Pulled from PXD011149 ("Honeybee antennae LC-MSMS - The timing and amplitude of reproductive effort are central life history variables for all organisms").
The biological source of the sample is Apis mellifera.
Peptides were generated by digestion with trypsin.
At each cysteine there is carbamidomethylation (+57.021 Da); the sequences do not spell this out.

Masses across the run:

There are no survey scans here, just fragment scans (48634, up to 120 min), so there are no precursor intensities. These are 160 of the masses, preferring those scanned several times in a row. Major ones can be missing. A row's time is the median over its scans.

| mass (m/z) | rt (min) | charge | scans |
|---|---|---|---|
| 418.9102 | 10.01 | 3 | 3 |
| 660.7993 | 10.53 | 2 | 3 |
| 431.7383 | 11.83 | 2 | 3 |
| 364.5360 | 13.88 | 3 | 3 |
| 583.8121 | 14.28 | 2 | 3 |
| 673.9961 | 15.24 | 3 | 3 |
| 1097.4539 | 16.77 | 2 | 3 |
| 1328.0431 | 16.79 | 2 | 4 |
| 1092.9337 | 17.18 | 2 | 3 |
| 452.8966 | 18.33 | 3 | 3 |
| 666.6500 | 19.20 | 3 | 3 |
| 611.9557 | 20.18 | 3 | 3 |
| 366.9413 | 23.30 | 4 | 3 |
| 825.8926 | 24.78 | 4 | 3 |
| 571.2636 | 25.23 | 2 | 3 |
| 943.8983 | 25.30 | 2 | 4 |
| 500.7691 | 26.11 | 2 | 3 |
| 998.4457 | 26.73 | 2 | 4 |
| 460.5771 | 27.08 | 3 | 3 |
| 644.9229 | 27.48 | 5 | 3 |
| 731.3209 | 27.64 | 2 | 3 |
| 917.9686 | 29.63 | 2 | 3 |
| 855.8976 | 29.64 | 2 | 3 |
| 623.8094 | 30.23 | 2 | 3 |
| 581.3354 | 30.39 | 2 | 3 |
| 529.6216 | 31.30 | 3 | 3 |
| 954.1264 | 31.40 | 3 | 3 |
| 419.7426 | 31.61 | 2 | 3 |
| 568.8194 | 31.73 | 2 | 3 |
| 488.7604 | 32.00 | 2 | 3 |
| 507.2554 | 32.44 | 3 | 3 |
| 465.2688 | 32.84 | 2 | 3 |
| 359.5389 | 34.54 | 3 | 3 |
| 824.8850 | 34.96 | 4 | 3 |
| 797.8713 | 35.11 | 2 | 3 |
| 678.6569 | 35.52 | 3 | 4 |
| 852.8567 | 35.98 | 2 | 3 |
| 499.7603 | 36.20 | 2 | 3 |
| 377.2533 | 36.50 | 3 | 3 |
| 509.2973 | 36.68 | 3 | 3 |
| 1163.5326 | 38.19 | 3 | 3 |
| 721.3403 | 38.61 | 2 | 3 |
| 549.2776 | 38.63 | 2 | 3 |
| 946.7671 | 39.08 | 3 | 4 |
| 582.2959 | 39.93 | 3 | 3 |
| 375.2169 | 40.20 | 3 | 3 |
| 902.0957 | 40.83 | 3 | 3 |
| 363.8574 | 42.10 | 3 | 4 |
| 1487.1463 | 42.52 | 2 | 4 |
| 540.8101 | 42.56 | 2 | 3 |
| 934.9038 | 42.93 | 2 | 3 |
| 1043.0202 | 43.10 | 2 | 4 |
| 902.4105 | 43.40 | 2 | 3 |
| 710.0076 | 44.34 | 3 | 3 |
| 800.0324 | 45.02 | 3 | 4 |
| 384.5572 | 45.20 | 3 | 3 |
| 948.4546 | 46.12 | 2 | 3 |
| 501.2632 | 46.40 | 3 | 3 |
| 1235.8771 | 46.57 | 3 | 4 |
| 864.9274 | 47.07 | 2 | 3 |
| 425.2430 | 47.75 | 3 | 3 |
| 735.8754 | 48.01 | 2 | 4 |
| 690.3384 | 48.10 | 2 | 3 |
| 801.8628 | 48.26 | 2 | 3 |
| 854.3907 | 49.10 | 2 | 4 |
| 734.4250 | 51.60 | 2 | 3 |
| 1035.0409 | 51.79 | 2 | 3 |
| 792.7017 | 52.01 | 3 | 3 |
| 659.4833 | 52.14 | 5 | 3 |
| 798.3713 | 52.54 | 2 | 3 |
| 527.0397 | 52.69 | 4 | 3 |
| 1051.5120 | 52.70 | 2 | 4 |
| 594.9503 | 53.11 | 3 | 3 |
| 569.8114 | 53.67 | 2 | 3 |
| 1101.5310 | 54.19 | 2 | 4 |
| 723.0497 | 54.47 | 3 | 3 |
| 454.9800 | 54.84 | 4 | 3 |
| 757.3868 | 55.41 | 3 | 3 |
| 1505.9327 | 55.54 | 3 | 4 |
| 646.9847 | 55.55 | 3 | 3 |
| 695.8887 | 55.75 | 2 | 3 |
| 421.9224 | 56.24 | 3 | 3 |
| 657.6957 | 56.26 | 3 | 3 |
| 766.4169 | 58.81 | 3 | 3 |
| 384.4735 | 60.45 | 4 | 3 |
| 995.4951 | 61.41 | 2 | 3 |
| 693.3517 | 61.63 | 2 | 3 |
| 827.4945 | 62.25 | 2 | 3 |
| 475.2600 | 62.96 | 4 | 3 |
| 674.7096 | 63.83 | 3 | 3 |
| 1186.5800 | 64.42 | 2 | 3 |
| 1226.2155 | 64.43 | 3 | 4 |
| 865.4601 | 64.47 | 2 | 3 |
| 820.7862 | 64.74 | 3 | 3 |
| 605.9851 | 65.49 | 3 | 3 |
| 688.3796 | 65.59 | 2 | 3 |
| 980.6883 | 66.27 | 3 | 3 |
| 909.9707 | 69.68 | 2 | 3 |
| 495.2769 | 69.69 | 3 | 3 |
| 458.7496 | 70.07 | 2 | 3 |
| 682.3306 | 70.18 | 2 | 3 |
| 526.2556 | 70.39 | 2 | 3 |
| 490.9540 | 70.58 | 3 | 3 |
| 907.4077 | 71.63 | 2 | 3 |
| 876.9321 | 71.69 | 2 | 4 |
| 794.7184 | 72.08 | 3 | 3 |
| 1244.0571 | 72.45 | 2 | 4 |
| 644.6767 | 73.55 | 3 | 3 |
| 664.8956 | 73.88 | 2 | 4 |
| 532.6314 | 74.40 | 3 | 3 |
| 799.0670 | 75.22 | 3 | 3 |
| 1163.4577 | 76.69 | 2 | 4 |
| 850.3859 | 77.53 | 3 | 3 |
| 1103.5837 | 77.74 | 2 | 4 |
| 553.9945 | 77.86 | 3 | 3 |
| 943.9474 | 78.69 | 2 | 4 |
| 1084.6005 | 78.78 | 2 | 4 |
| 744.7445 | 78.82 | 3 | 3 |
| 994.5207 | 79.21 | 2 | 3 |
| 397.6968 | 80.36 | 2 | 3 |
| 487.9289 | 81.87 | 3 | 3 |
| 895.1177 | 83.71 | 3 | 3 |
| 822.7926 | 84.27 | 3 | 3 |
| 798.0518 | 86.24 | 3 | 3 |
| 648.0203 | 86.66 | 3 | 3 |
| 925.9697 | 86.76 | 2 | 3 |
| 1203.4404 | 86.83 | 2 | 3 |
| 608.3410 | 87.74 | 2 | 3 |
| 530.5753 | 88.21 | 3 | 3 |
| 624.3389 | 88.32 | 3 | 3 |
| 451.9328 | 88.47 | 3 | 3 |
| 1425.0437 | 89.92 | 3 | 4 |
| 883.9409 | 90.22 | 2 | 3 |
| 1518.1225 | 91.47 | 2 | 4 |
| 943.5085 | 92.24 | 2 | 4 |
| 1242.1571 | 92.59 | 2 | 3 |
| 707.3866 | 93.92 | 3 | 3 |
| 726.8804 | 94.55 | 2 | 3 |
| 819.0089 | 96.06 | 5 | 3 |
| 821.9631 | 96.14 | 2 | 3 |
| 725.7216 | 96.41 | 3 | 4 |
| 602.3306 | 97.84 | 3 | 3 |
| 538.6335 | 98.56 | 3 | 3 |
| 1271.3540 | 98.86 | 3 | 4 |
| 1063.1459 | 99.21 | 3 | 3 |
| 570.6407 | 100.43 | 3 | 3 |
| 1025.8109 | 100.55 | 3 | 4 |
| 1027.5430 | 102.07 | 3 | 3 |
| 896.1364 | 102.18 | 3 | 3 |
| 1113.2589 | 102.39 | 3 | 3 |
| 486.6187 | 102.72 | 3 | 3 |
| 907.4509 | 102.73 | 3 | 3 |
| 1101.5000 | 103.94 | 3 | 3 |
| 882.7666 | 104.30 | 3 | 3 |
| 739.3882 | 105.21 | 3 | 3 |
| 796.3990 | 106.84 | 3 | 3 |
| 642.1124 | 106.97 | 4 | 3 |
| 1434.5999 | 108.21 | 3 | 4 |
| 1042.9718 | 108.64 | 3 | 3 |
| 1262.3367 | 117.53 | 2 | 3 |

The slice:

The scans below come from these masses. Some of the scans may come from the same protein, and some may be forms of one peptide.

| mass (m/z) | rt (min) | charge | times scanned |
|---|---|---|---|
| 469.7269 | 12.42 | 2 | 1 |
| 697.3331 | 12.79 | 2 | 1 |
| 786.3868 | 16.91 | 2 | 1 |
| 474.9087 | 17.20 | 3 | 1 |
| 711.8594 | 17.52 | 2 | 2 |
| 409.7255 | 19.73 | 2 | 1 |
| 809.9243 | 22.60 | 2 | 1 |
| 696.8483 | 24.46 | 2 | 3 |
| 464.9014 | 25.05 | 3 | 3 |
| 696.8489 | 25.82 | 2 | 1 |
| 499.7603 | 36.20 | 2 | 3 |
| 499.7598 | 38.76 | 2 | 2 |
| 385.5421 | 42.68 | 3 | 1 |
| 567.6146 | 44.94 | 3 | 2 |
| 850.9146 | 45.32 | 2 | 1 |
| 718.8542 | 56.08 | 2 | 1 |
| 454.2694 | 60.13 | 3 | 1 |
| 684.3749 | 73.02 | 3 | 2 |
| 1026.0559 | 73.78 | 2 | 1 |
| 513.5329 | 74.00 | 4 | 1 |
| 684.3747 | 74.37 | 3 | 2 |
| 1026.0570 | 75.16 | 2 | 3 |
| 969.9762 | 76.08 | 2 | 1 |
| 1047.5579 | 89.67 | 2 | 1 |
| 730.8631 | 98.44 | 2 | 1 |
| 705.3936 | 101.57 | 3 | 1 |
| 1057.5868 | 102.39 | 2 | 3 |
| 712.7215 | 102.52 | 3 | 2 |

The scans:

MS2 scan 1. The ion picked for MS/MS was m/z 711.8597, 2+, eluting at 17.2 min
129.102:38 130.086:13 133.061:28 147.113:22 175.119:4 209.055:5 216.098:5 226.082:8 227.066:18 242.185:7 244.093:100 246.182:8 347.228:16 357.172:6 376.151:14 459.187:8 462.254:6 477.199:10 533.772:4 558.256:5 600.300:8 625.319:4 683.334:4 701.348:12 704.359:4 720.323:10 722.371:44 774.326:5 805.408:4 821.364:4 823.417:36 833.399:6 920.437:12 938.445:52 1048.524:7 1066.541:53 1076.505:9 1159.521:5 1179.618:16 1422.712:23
Fragment ions:
- y1-H2O, 129.102
- y1-NH3, 130.086
- y1, 147.113
- a2, 216.098
- b2-H2O, 226.082
- b2-NH3, 227.066
- int(IK), 242.185
- b2, 244.093
- y2, 246.182
- y3, 347.228
- b3, 357.172
- int(PYD), 376.151
- y4, 462.254
- int(DTPY), 477.199
- y9++, 533.772
- b5, 600.300
- y5, 625.319
- b6-H2O, 683.334
- b6, 701.348
- y6-H2O, 704.359
- y6, 722.371
- y7-H2O, 805.408
- y7, 823.417
- y8-H2O, 920.437
- y8, 938.445
- y9-H2O, 1048.524
- y9, 1066.541
- b10-H2O, 1159.521
- y10, 1179.618
- precursor, 1422.712
ID: DQIKDTPYDTVK (99%)

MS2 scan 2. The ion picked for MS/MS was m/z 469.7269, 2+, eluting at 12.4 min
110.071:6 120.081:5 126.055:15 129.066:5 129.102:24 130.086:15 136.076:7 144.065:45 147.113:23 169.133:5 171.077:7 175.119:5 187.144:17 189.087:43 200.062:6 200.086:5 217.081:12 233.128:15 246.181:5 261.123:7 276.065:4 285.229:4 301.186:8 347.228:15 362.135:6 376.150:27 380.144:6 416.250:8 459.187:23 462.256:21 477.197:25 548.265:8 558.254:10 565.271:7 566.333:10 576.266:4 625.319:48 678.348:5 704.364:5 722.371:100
Relative to scan 1, the neutral mass is about 484.27 Da lighter. Recurring here: that scan's y1, y2, y3, y4, y5 and y6. Shifted by that mass: scan 1's b6 to 217.081 (b2 here).
Fragment ions:
- y1-H2O, 129.102
- y1-NH3, 130.086
- imm. Y, 136.076
- y1, 147.113
- a2, 189.087
- b2, 217.081
- int(PY-CO), 233.128
- y2, 246.181
- int(PY), 261.123
- y3, 347.228
- int(YDT-H2O), 362.135
- int(PYD), 376.150
- int(YDT), 380.144
- b4-H2O, 459.187
- y4, 462.256
- b4, 477.197
- int(PYDTV), 576.266
- y5, 625.319
- y6-H2O, 704.364
- y6, 722.371
ID: DTPYDTVK (99%)

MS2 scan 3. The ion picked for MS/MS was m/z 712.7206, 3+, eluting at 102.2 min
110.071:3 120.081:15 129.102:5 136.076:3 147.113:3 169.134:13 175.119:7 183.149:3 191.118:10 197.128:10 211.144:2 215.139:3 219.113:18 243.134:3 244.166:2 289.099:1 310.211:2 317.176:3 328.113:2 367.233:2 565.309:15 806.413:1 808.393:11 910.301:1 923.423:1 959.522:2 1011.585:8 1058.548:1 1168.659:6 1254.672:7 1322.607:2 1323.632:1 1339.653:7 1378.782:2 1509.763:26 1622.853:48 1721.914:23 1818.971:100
Fragment ions:
- imm. F, 120.081
- imm. Y, 136.076
- int(VP-CO), 169.134
- y1, 175.119
- int(LP-CO), 183.149
- a2, 191.118
- int(VP), 197.128
- int(LP), 211.144
- b2, 219.113
- int(PVI), 310.211
- int(AVPV), 367.233
- y4, 565.309
- y6, 808.393
- y17++, 959.522
- y11, 1339.653
- y13, 1509.763
- y14, 1622.853
- y15, 1721.914
- y16, 1818.971
ID: FAVPVIGLPILADQDYQVR plus a sodium ion in place of a proton (+21.982 Da), site not determined (90%)

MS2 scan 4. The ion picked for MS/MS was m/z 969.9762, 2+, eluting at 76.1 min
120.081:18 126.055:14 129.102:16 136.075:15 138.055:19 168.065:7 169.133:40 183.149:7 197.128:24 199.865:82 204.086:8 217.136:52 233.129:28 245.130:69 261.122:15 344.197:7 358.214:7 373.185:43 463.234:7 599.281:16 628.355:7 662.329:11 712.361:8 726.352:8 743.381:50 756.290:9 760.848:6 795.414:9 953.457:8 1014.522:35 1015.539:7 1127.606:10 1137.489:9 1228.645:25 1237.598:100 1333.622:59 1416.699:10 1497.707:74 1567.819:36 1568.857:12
Fragment ions:
- imm. F, 120.081
- y1-H2O, 129.102
- a2, 217.136
- b2, 245.130
- y2-NH3, 261.122
- b3, 358.214
- y4, 463.234
- y6, 662.329
- y10, 1137.489
- y12, 1333.622
ID: IMLFTPVCSDLAQANMK (90%)

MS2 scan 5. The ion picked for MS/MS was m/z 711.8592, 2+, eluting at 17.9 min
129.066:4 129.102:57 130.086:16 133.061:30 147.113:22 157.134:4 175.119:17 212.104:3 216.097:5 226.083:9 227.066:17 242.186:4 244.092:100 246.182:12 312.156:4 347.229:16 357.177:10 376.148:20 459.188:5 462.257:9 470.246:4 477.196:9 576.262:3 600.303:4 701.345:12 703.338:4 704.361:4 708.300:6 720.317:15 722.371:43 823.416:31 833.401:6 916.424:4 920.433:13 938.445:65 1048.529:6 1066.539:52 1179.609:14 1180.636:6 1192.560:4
The same precursor as scan 1. The peaks in common include that scan's y1, y2, y3, y4, y6, y7, y8 and y9.
Fragment ions:
- y1-H2O, 129.102
- y1-NH3, 130.086
- y1, 147.113
- a2, 216.097
- b2-H2O, 226.083
- b2-NH3, 227.066
- int(IK), 242.186
- b2, 244.092
- y2, 246.182
- y3, 347.229
- b3, 357.177
- int(PYD), 376.148
- y4, 462.257
- int(DTPY), 477.196
- int(PYDTV), 576.262
- b5, 600.303
- b6, 701.345
- precursor-NH3++, 703.338
- y6-H2O, 704.361
- y6, 722.371
- y7, 823.416
- y8-H2O, 920.433
- y8, 938.445
- y9-H2O, 1048.529
- y9, 1066.539
ID: DQIKDTPYDTVK (99%)

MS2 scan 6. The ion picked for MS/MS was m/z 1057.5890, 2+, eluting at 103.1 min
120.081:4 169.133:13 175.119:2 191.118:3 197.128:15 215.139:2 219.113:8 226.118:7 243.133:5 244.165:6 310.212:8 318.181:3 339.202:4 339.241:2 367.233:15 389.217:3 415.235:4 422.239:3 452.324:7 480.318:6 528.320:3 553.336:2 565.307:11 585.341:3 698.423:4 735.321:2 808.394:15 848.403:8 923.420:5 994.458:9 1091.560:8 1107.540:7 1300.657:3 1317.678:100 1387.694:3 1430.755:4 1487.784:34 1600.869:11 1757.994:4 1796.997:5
Relative to scan 3, the neutral mass is about 21.98 Da lighter. The peaks in common include scan 3's b2, y1, y4 and y6. Shifted by that mass: that scan's y11 to 1317.678, y13 to 1487.784, y14 to 1600.869, y16 to 1796.997.
Fragment ions:
- imm. F, 120.081
- int(VP-CO), 169.133
- y1, 175.119
- a2, 191.118
- int(VP), 197.128
- b2, 219.113
- int(PVI), 310.212
- b3, 318.181
- int(AVPV), 367.233
- b4, 415.235
- int(PVIGL), 480.318
- y4, 565.307
- y6, 808.394
- y7, 923.420
- y8, 994.458
- y9, 1107.540
- y11-NH3, 1300.657
- y11, 1317.678
- y12, 1430.755
- y13, 1487.784
- y14, 1600.869
- y16, 1796.997
ID: FAVPVIGLPILADQDYQVR (99%)

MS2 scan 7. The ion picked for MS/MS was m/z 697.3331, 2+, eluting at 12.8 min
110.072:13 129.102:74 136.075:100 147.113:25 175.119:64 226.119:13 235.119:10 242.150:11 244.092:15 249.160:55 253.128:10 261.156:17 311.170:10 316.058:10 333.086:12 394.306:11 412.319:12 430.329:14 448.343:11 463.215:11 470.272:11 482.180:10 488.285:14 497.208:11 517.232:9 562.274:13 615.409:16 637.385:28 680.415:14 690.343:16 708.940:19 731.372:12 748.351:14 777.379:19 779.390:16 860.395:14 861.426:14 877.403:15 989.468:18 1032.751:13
Fragment ions:
- y1-H2O, 129.102
- imm. Y, 136.075
- y1, 147.113
- a2, 249.160
- y2, 261.156
- y4-H2O, 470.272
- y4, 488.285
- b4-NH3, 517.232
- y6, 731.372
- y7, 860.395
- y8, 989.468
ID: YLQEEDQNINK (99%)

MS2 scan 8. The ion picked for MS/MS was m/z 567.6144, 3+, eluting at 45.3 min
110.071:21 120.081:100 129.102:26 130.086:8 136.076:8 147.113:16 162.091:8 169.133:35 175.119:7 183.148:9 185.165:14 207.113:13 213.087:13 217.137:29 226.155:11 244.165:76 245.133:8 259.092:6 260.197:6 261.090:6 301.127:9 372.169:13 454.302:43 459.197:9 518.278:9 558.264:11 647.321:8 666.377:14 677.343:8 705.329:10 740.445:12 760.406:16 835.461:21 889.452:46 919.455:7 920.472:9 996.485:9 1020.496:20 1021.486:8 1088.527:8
Fragment ions:
- imm. H, 110.071
- imm. F, 120.081
- y1-H2O, 129.102
- y1-NH3, 130.086
- y1, 147.113
- a2, 207.113
- int(PD), 213.087
- y2-H2O, 226.155
- y2, 244.165
- y4, 454.302
- int(SSFH), 459.197
- y6, 666.377
- b6, 705.329
- y9, 996.485
ID: FSSFHVSENPDPLPK (90%)

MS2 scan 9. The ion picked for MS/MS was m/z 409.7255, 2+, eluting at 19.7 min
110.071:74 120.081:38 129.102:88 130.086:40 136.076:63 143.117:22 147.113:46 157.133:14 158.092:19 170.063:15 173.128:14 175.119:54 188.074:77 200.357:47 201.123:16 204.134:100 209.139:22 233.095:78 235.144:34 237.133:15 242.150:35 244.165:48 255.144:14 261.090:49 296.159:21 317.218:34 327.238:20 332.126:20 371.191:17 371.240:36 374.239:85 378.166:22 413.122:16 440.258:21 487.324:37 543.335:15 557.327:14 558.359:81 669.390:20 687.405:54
Fragment ions:
- y1-H2O, 129.102
- y1-NH3, 130.086
- y1, 147.113
- y2, 204.134
- a2, 233.095
- int(ALG), 242.150
- y5++, 244.165
- b2, 261.090
- y3, 317.218
- b3, 332.126
- int(EALG), 371.191
- y4, 374.239
- y5, 487.324
- y6, 558.359
- y7-H2O, 669.390
- y7, 687.405
ID: MEALGIGK (99%)

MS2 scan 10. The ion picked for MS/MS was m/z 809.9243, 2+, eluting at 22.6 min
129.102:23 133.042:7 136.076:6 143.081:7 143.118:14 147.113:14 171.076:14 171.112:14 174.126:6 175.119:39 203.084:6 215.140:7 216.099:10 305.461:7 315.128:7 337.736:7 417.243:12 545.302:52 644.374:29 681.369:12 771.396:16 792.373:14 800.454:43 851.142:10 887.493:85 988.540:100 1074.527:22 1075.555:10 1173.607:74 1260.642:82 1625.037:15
Fragment ions:
- a2, 143.118
- b2, 171.112
- y1, 175.119
- y3, 417.243
- y5, 545.302
- y6, 644.374
- y8, 800.454
- y9, 887.493
- y10, 988.540
- b12, 1074.527
- y12, 1173.607
- y13, 1260.642
ID: VASTSGQTSGVVGAIER (99%)

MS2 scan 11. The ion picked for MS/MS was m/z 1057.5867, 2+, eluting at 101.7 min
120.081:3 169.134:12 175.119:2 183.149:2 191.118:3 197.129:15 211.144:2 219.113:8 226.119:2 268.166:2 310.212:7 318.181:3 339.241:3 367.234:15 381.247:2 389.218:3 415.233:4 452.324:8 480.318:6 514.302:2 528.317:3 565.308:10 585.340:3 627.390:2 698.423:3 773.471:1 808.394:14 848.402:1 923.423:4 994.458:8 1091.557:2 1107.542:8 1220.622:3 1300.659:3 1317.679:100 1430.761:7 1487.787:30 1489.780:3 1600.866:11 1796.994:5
The same precursor as scan 6. Shared peaks include that scan's y7, y8, y9, y11, y12, y13, y14 and y16.
Fragment ions:
- imm. F, 120.081
- int(VP-CO), 169.134
- y1, 175.119
- int(LP-CO), 183.149
- a2, 191.118
- int(VP), 197.129
- int(LP), 211.144
- b2, 219.113
- int(AVP), 268.166
- int(PVI), 310.212
- b3, 318.181
- int(AVPV), 367.234
- int(IGLP), 381.247
- b4, 415.233
- int(PVIGL), 480.318
- b5, 514.302
- y4, 565.308
- b6, 627.390
- y6, 808.394
- y7, 923.423
- y8, 994.458
- y9, 1107.542
- y10, 1220.622
- y11-NH3, 1300.659
- y11, 1317.679
- y12, 1430.761
- y13, 1487.787
- y14, 1600.866
- y16, 1796.994
ID: FAVPVIGLPILADQDYQVR (99%)

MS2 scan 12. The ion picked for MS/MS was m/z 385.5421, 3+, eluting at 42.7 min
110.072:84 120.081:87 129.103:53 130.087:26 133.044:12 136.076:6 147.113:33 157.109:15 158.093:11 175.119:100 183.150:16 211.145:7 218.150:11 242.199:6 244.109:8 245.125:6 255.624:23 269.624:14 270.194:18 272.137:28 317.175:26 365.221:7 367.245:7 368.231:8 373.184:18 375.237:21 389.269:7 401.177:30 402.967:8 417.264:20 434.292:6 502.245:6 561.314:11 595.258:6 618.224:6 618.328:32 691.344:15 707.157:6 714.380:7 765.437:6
Fragment ions:
- imm. F, 120.081
- y1-H2O, 129.103
- y1-NH3, 130.087
- imm. C(cam), 133.044
- y1, 147.113
- y2, 218.150
- a2, 242.199
- b2, 270.194
- y3, 365.221
- a3, 389.269
- b3, 417.264
- y5-NH3, 561.314
- b5, 691.344
ID: RIFCNVFAK (95%)

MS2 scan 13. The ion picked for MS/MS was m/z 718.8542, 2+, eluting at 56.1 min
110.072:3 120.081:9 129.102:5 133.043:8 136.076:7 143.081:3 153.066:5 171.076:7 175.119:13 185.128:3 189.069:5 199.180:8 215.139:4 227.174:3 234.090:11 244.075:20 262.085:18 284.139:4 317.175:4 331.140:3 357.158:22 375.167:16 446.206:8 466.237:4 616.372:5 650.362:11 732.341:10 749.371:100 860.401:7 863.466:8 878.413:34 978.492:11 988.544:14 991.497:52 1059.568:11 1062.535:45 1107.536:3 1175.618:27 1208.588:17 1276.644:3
Fragment ions:
- a1, 133.043
- imm. Y, 136.076
- y1, 175.119
- int(LA), 185.128
- int(TL), 215.139
- a2, 234.090
- b2-H2O, 244.075
- b2, 262.085
- int(PW), 284.139
- b3-H2O, 357.158
- b3, 375.167
- b4, 446.206
- y3, 466.237
- y5-NH3, 732.341
- y5, 749.371
- y6-H2O, 860.401
- y6, 878.413
- y7, 991.497
- y8, 1062.535
- y9, 1175.618
ID: CTLALEPWYQR (99%)
Probably co-isolated: ILTEDNVFTNLR, charge 2, m/z 717.88; its peaks: b2 227.174, y5 650.362, y7 863.466, y8 978.492, y9 1107.536, y10 1208.588

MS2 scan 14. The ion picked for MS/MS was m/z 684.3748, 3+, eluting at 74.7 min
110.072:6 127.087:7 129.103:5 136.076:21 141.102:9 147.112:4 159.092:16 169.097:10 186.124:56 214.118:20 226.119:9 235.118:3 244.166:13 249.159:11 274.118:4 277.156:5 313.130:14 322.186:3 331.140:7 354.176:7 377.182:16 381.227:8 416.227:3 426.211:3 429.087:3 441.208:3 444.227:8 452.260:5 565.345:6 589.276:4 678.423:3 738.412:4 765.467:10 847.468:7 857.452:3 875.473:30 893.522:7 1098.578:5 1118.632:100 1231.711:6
Fragment ions:
- imm. H, 110.072
- y1-H2O, 129.103
- imm. Y, 136.076
- y1, 147.112
- imm. W, 159.092
- a2, 186.124
- b2, 214.118
- int(PQ), 226.119
- int(HP), 235.118
- y2, 244.166
- int(YI-CO), 249.159
- int(SW), 274.118
- int(YI), 277.156
- int(GSW-H2O), 313.130
- int(LAH), 322.186
- int(GSW), 331.140
- int(PQQ), 354.176
- b3, 377.182
- y3, 381.227
- int(PQQS), 441.208
- int(IGSW), 444.227
- y4, 452.260
- y5, 565.345
- y6, 678.423
- y7, 765.467
- y8, 893.522
- y10, 1118.632
- y11, 1231.711
ID: NVYIGSWLPQQSILAHPK (99%)

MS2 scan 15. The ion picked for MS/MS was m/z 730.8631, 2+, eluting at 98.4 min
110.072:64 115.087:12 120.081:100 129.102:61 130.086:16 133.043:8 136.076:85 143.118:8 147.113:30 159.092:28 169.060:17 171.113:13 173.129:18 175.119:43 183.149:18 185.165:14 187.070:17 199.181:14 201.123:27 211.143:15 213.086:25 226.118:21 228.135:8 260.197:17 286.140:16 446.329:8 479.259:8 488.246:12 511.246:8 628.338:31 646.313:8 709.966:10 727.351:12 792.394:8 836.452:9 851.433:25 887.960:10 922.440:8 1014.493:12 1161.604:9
Fragment ions:
- imm. F, 120.081
- imm. Y, 136.076
- b2-H2O, 169.060
- y1, 175.119
- b2, 187.070
- y8, 851.433
- b9, 1014.493
ID: EGFIYFSLGSNAR (90%)

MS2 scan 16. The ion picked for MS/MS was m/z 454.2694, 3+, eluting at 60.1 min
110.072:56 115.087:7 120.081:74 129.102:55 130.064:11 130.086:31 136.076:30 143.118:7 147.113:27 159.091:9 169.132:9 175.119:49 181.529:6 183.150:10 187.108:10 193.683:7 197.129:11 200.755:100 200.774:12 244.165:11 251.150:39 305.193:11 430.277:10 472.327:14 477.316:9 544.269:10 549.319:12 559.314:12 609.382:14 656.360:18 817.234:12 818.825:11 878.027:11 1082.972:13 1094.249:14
Fragment ions:
- imm. H, 110.072
- y1, 175.119
- b2, 251.150
- y4, 430.277
- b4, 477.316
- y5, 559.314
- y6, 656.360
ID: HLLLIDPEGVVR (99%)

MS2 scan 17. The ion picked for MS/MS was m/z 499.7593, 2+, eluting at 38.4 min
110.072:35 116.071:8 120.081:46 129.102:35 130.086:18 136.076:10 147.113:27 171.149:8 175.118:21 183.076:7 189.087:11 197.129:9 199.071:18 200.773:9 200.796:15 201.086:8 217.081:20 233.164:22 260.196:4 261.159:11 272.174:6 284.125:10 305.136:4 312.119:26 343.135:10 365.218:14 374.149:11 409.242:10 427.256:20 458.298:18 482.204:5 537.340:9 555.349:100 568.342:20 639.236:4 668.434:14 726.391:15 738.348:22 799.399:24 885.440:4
Relative to scan 12, the neutral mass is about 156.10 Da lighter. Recurring here: scan 12's y1 and y3. Moved by the same mass: scan 12's b3 to 261.159 (b2 here).
Fragment ions:
- imm. F, 120.081
- y1-H2O, 129.102
- y1-NH3, 130.086
- y1, 147.113
- a2, 233.164
- b2, 261.159
- y3, 365.218
- int(CNV), 374.149
- y6, 738.348
- y7, 885.440
ID: IFCNVFAK (98%)

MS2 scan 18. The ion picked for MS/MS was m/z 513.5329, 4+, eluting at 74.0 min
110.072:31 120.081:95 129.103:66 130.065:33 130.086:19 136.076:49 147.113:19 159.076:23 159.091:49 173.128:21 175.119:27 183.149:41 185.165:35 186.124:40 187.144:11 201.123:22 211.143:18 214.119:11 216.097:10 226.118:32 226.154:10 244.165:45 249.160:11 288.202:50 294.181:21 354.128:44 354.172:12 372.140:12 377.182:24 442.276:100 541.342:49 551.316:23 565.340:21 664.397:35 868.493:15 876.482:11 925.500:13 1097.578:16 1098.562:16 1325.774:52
The same neutral mass as scan 14, in a different charge state. Shared peaks include scan 14's b2, b3, y1, y2 and y5.
Fragment ions:
- imm. H, 110.072
- y1-H2O, 129.103
- y1-NH3, 130.086
- imm. Y, 136.076
- y1, 147.113
- imm. W, 159.091
- a2, 186.124
- b2, 214.119
- y2-H2O, 226.154
- y2, 244.165
- b3, 377.182
- y5, 565.340
ID: NVYIGSWLPQQSILAHPK (90%)

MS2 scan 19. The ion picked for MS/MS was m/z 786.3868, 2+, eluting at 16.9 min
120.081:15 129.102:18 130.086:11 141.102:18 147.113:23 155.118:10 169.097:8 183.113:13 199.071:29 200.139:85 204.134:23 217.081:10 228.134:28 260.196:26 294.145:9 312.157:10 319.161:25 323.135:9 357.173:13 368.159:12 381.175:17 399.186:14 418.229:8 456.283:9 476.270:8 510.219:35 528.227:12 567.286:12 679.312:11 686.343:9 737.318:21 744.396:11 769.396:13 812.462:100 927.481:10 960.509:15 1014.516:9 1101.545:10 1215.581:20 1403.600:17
Fragment ions:
- y1-H2O, 129.102
- y1-NH3, 130.086
- y1, 147.113
- a2, 200.139
- b2, 228.134
- b3, 357.173
- y4-NH3, 456.283
- int(PNQNL), 567.286
- y7, 812.462
- y8, 927.481
- y9, 1014.516
- y10, 1101.545
- y11, 1215.581
ID: NIENSSDPNQNLVK (99%)

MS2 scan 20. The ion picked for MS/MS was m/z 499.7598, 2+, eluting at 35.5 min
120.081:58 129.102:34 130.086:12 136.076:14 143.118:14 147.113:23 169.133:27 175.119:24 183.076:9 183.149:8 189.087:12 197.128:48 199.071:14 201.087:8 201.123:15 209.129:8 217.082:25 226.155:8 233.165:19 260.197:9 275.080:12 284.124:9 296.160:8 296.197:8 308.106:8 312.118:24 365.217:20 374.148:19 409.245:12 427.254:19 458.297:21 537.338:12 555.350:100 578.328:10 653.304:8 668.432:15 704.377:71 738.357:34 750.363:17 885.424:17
The same precursor as scan 17, but 3 min earlier. Recurring here: scan 17's y1, y3, y6 and y7.
Fragment ions:
- imm. F, 120.081
- y1-H2O, 129.102
- y1-NH3, 130.086
- y1, 147.113
- y2-NH3, 201.123
- a2, 233.165
- y3, 365.217
- int(CNV), 374.148
- y5, 578.328
- y6, 738.357
- y7, 885.424
ID: IFCNVFAK (99%)

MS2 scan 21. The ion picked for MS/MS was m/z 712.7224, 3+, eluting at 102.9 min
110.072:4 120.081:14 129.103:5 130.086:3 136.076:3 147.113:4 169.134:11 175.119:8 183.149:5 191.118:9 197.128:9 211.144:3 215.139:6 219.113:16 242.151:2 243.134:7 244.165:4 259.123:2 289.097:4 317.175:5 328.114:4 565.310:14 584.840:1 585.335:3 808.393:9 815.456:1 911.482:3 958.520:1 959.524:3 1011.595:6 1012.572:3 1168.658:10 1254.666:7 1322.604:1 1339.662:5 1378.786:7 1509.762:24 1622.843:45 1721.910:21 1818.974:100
Same precursor as scan 3. The peaks in common include that scan's y4, y6, y11, y13, y14, y15, y16 and y17++.
Fragment ions:
- imm. F, 120.081
- imm. Y, 136.076
- int(VP-CO), 169.134
- y1, 175.119
- int(LP-CO), 183.149
- a2, 191.118
- int(VP), 197.128
- int(LP), 211.144
- b2, 219.113
- y4, 565.310
- y6, 808.393
- y17++, 959.524
- y11, 1339.662
- y13, 1509.762
- y14, 1622.843
- y15, 1721.910
- y16, 1818.974
ID: FAVPVIGLPILADQDYQVR plus a sodium ion in place of a proton (+21.982 Da), site not determined (90%)

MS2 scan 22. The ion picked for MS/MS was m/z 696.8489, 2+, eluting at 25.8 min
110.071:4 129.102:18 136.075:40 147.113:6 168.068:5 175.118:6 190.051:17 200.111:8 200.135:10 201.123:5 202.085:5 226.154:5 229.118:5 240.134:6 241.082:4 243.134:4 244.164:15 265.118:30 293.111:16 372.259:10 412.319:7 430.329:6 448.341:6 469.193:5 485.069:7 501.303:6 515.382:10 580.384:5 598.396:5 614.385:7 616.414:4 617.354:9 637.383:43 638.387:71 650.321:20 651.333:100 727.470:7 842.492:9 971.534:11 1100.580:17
Fragment ions:
- y1-H2O, 129.102
- imm. Y, 136.075
- y1, 147.113
- y2-H2O, 226.154
- y2, 244.164
- a2, 265.118
- b2, 293.111
- y3, 372.259
- y4, 501.303
- y5, 614.385
- y6, 727.470
- y7, 842.492
- y8, 971.534
- y9, 1100.580
ID: YEEEDLLEKPK (99%)

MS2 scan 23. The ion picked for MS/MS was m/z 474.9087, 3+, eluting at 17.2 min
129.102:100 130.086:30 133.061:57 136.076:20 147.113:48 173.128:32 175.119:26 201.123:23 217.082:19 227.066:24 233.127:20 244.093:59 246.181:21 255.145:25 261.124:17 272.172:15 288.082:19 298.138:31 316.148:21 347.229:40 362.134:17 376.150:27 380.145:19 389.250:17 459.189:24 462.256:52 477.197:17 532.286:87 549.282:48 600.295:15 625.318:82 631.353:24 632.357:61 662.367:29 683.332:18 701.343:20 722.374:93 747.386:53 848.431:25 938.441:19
Same neutral mass as scan 5, at another charge. Recurring here: that scan's b5, b6, y1, y2, y3, y4, y6 and y8.
Fragment ions:
- y1-H2O, 129.102
- y1-NH3, 130.086
- imm. Y, 136.076
- y1, 147.113
- b2-NH3, 227.066
- b2, 244.093
- y2, 246.181
- int(DTV-H2O), 298.138
- int(DTV), 316.148
- y3, 347.229
- int(YDT-H2O), 362.134
- int(PYD), 376.150
- int(YDT), 380.145
- y4, 462.256
- int(DTPY), 477.197
- b5, 600.295
- y5, 625.318
- b6-H2O, 683.332
- b6, 701.343
- y6, 722.374
- y8, 938.441
ID: DQIKDTPYDTVK (99%)

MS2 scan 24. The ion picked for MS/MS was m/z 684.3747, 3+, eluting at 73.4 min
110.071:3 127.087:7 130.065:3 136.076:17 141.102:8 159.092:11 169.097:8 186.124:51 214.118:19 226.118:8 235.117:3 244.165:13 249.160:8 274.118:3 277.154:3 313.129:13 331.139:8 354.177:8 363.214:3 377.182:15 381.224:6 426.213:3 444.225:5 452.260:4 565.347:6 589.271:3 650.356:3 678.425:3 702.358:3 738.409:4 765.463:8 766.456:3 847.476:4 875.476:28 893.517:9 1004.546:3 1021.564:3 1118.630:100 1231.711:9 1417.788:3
The same neutral mass as scan 18, at another charge. Shared peaks include scan 18's b2, b3, y2 and y5.
Fragment ions:
- imm. H, 110.071
- imm. Y, 136.076
- imm. W, 159.092
- a2, 186.124
- b2, 214.118
- int(PQ), 226.118
- int(HP), 235.117
- y2, 244.165
- int(YI-CO), 249.160
- int(SW), 274.118
- int(YI), 277.154
- int(GSW-H2O), 313.129
- int(GSW), 331.139
- int(PQQ), 354.177
- y3-H2O, 363.214
- b3, 377.182
- y3, 381.224
- int(IGSW), 444.225
- y4, 452.260
- y5, 565.347
- y6, 678.425
- y7, 765.463
- y8, 893.517
- y9-NH3, 1004.546
- y10, 1118.630
- y11, 1231.711
- y12, 1417.788
ID: NVYIGSWLPQQSILAHPK (99%)

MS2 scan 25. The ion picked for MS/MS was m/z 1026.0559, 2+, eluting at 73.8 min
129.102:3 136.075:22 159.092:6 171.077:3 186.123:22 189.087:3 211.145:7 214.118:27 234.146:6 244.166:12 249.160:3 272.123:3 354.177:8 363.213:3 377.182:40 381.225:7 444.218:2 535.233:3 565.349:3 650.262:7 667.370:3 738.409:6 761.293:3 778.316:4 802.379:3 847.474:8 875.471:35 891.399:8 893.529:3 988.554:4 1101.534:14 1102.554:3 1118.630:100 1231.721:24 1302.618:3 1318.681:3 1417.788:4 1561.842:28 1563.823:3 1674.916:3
The same neutral mass as scan 24, in a different charge state and at about the same time. Shared peaks include that scan's b3, y2, y3, y5, y8, y10, y11 and y12.
Fragment ions:
- y1-H2O, 129.102
- imm. Y, 136.075
- imm. W, 159.092
- a2, 186.123
- int(LP), 211.145
- b2, 214.118
- y2, 244.166
- int(PQQ), 354.177
- y3-H2O, 363.213
- b3, 377.182
- y3, 381.225
- y5, 565.349
- b7-H2O, 802.379
- y8, 893.529
- y10, 1118.630
- y11, 1231.721
- y12, 1417.788
- y14, 1561.842
- y15, 1674.916
ID: NVYIGSWLPQQSILAHPK (99%)

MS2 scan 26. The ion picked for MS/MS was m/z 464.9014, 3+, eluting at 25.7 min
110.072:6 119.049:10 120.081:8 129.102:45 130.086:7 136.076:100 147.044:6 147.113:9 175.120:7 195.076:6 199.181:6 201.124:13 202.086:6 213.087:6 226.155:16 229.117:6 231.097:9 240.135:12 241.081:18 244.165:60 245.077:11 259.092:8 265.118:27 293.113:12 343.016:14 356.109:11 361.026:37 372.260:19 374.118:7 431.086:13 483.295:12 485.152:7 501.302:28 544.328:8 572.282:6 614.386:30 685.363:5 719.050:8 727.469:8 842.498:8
The same neutral mass as scan 22, at another charge and at about the same time. The peaks in common include scan 22's b2, y1, y2, y3, y4, y5, y6 and y7.
Fragment ions:
- y1-H2O, 129.102
- y1-NH3, 130.086
- imm. Y, 136.076
- y1, 147.113
- int(DL-CO), 201.124
- y2-H2O, 226.155
- int(DL), 229.117
- int(EE-CO), 231.097
- int(EE-H2O), 241.081
- y2, 244.165
- int(ED), 245.077
- int(EE), 259.092
- a2, 265.118
- b2, 293.113
- int(EED-H2O), 356.109
- y3, 372.260
- int(EED), 374.118
- y4-H2O, 483.295
- y4, 501.302
- y5, 614.386
- y6, 727.469
- y7, 842.498
ID: YEEEDLLEKPK (99%)

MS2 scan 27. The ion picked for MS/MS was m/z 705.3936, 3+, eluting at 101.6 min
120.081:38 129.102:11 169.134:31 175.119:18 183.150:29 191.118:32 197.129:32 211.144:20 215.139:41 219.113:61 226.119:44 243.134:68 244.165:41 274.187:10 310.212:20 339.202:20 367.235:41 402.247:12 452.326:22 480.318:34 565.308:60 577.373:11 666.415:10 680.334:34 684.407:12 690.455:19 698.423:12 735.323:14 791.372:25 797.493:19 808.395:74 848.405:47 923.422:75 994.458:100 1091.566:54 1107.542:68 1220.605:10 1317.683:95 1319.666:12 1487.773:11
The same neutral mass as scan 11, at another charge and at about the same time. The peaks in common include scan 11's y1, y4, y6, y7, y8, y9, y11 and y13.
Fragment ions:
- imm. F, 120.081
- int(VP-CO), 169.134
- y1, 175.119
- int(LP-CO), 183.150
- a2, 191.118
- int(VP), 197.129
- int(LP), 211.144
- b2, 219.113
- y2, 274.187
- int(PVI), 310.212
- int(AVPV), 367.235
- y3, 402.247
- int(PVIGL), 480.318
- y4, 565.308
- int(PVIGLP), 577.373
- y5, 680.334
- b7, 684.407
- y6-NH3, 791.372
- b8, 797.493
- y6, 808.395
- y7, 923.422
- y8, 994.458
- y9, 1107.542
- y11, 1317.683
- y13, 1487.773
ID: FAVPVIGLPILADQDYQVR (99%)

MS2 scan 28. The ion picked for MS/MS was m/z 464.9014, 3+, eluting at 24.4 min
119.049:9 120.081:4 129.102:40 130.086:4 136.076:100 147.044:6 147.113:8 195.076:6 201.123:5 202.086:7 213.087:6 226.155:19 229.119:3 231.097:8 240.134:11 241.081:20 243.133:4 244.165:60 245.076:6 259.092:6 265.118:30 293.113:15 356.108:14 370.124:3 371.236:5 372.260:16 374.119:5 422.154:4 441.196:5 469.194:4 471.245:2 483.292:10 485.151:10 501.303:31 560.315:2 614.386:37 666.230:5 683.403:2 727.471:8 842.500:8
Same precursor as scan 26. Shared peaks include that scan's b2, y1, y2, y3, y4, y5, y6 and y7.
Fragment ions:
- y1-H2O, 129.102
- y1-NH3, 130.086
- imm. Y, 136.076
- y1, 147.113
- int(DL-CO), 201.123
- y2-H2O, 226.155
- int(DL), 229.119
- int(EE-CO), 231.097
- int(EE-H2O), 241.081
- int(LE), 243.133
- y2, 244.165
- int(ED), 245.076
- int(EE), 259.092
- a2, 265.118
- b2, 293.113
- int(EED-H2O), 356.108
- y3, 372.260
- int(EED), 374.119
- b3, 422.154
- int(EDLL), 471.245
- y4-H2O, 483.292
- y4, 501.303
- y5, 614.386
- b5, 666.230
- y6, 727.471
- y7, 842.500
ID: YEEEDLLEKPK (99%)

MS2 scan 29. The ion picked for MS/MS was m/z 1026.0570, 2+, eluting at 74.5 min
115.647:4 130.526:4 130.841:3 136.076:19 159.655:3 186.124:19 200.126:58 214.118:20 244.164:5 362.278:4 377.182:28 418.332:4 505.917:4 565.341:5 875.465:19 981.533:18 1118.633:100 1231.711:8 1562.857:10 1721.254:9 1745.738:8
Same precursor as scan 25. Shared peaks include scan 25's b2, b3, y2, y5, y10 and y11.
Fragment ions:
- imm. Y, 136.076
- a2, 186.124
- b2, 214.118
- y2, 244.164
- b3, 377.182
- y5, 565.341
- y10, 1118.633
- y11, 1231.711
ID: NVYIGSWLPQQSILAHPK (90%)

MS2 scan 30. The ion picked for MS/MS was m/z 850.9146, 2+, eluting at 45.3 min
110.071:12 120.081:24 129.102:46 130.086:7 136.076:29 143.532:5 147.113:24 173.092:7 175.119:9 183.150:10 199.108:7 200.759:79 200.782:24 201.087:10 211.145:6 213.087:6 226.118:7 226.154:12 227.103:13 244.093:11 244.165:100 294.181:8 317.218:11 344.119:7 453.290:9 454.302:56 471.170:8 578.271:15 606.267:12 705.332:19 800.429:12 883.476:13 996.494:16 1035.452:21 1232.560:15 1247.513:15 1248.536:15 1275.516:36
Same neutral mass as scan 8, in a different charge state and at about the same time. Recurring here: that scan's b6, y1, y2, y4 and y9.
Fragment ions:
- imm. H, 110.071
- imm. F, 120.081
- y1-H2O, 129.102
- y1-NH3, 130.086
- y1, 147.113
- int(PL-CO), 183.150
- int(PL), 211.145
- int(PD), 213.087
- y2-H2O, 226.154
- int(EN), 244.093
- y2, 244.165
- y4, 454.302
- a5, 578.271
- b5, 606.267
- b6, 705.332
- y9, 996.494
- b9, 1035.452
ID: FSSFHVSENPDPLPK (90%)

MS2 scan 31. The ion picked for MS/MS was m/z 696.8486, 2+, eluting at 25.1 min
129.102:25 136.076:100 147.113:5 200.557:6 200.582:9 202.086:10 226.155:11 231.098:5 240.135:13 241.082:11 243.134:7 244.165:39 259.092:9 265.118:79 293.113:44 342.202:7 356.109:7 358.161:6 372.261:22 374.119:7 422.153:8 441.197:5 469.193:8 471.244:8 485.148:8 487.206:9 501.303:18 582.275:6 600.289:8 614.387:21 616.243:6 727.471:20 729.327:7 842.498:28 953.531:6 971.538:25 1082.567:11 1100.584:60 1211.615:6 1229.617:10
Same neutral mass as scan 26, in a different charge state. Recurring here: scan 26's b2, y1, y2, y3, y4, y5, y6 and y7.
Fragment ions:
- y1-H2O, 129.102
- imm. Y, 136.076
- y1, 147.113
- y2-H2O, 226.155
- int(EE-CO), 231.098
- int(EE-H2O), 241.082
- int(LE), 243.134
- y2, 244.165
- int(EE), 259.092
- a2, 265.118
- b2, 293.113
- int(DLL), 342.202
- int(EED-H2O), 356.109
- int(EDL), 358.161
- y3, 372.261
- int(EED), 374.119
- b3, 422.153
- int(EDLL), 471.244
- int(EEDL), 487.206
- y4, 501.303
- y5, 614.387
- y6, 727.471
- y7, 842.498
- y8-H2O, 953.531
- y8, 971.538
- y9-H2O, 1082.567
- y9, 1100.584
- y10-H2O, 1211.615
- y10, 1229.617
ID: YEEEDLLEKPK (99%)

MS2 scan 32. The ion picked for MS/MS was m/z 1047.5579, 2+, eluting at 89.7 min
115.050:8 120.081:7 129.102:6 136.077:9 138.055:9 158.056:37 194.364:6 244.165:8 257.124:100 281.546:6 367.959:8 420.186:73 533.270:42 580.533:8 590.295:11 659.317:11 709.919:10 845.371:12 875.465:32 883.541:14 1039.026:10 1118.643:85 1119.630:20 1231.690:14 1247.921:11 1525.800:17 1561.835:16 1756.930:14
Fragment ions:
- y1-H2O, 129.102
- imm. Y, 136.077
- b1, 158.056
- y2, 244.165
- b2, 257.124
- b3, 420.186
- b4, 533.270
- b5, 590.295
- b6-H2O, 659.317
- y10, 1118.643
- y14, 1561.835
ID: [Carbamyl]-NVYIGSWLPQQSILAHPK (40%)

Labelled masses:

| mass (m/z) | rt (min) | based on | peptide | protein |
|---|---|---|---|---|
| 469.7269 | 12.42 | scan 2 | DTPYDTVK | UDP-glucuronosyltransferase 1-3 (A0A7M7MKM0) |
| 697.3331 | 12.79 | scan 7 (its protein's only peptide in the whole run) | YLQEEDQNINK | Small ribosomal subunit protein mS31 (A0A7M7IHA1) (rests on one peptide) |
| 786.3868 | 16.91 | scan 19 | NIENSSDPNQNLVK | DmX-like protein 2 isoform X1 (A0A7M7L5G1) |
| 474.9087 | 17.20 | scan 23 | DQIKDTPYDTVK | UDP-glucuronosyltransferase 1-3 (A0A7M7MKM0) |
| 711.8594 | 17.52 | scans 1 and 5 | DQIKDTPYDTVK | UDP-glucuronosyltransferase 1-3 (A0A7M7MKM0) |
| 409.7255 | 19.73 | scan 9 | MEALGIGK | UDP-glucuronosyltransferase 1-3 (A0A7M7MKM0) |
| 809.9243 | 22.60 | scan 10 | VASTSGQTSGVVGAIER | DmX-like protein 2 isoform X1 (A0A7M7L5G1) |
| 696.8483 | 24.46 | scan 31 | YEEEDLLEKPK | UDP-glucuronosyltransferase 1-3 (A0A7M7MKM0) |
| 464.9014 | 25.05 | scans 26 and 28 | YEEEDLLEKPK | UDP-glucuronosyltransferase 1-3 (A0A7M7MKM0) |
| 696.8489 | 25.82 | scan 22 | YEEEDLLEKPK | UDP-glucuronosyltransferase 1-3 (A0A7M7MKM0) |
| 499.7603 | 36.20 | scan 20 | IFCNVFAK | UDP-glucuronosyltransferase 1-3 (A0A7M7MKM0) |
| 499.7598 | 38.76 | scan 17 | IFCNVFAK | UDP-glucuronosyltransferase 1-3 (A0A7M7MKM0) |
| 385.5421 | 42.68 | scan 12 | RIFCNVFAK | UDP-glucuronosyltransferase 1-3 (A0A7M7MKM0) |
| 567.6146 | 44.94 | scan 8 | FSSFHVSENPDPLPK | UDP-glucuronosyltransferase 1-3 (A0A7M7MKM0) |
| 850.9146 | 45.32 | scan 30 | FSSFHVSENPDPLPK | UDP-glucuronosyltransferase 1-3 (A0A7M7MKM0) |
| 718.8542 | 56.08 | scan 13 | CTLALEPWYQR | UDP-glucuronosyltransferase 1-3 (A0A7M7MKM0) |
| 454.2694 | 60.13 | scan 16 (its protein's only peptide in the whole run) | HLLLIDPEGVVR | SHC-transforming protein 1 isoform X1 (A0A7M7H119) (rests on one peptide) |
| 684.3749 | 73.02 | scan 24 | NVYIGSWLPQQSILAHPK | UDP-glucuronosyltransferase 1-3 (A0A7M7MKM0) |
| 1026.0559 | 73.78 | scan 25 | NVYIGSWLPQQSILAHPK | UDP-glucuronosyltransferase 1-3 (A0A7M7MKM0) |
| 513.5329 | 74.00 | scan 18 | NVYIGSWLPQQSILAHPK | UDP-glucuronosyltransferase 1-3 (A0A7M7MKM0) |
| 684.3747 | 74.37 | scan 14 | NVYIGSWLPQQSILAHPK | UDP-glucuronosyltransferase 1-3 (A0A7M7MKM0) |
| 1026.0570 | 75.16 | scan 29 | NVYIGSWLPQQSILAHPK | UDP-glucuronosyltransferase 1-3 (A0A7M7MKM0) |
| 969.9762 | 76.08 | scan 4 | IMLFTPVCSDLAQANMK | DmX-like protein 2 isoform X1 (A0A7M7L5G1) |
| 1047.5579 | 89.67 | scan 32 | [Carbamyl]-NVYIGSWLPQQSILAHPK (only a guess) | UDP-glucuronosyltransferase 1-3 (A0A7M7MKM0), if the peptide is right |
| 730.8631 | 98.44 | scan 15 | EGFIYFSLGSNAR | UDP-glucuronosyltransferase 1-3 (A0A7M7MKM0) |
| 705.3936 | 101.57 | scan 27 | FAVPVIGLPILADQDYQVR | UDP-glucuronosyltransferase 1-3 (A0A7M7MKM0) |
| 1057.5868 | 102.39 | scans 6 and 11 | FAVPVIGLPILADQDYQVR | UDP-glucuronosyltransferase 1-3 (A0A7M7MKM0) |
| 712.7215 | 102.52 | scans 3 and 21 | FAVPVIGLPILADQDYQVR, carrying a sodium ion in place of a proton (+21.982 Da) at an undetermined site | UDP-glucuronosyltransferase 1-3 (A0A7M7MKM0) |

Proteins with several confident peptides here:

- Scans 1, 2, 3, 5, 6, 8, 9, 11, 12, 13, 14, 15, 17, 18, 20, 21, 22, 23, 24, 25, 26, 27, 28, 29, 30 and 31: 11 peptides of UDP-glucuronosyltransferase 1-3 (LOC413043, A0A7M7MKM0). These scans cover residues 270-284, 295-307, 317-325, 334-362, 381-399, 401-408, 442-453 and 473-483 of its 529 residues. Scan 32 may belong here too.
- Scans 4, 10 and 19: 3 peptides of DmX-like protein 2 isoform X1 (LOC725436, A0A7M7L5G1). These scans cover residues 690-703, 1387-1403 and 2652-2668 of its 3374 residues.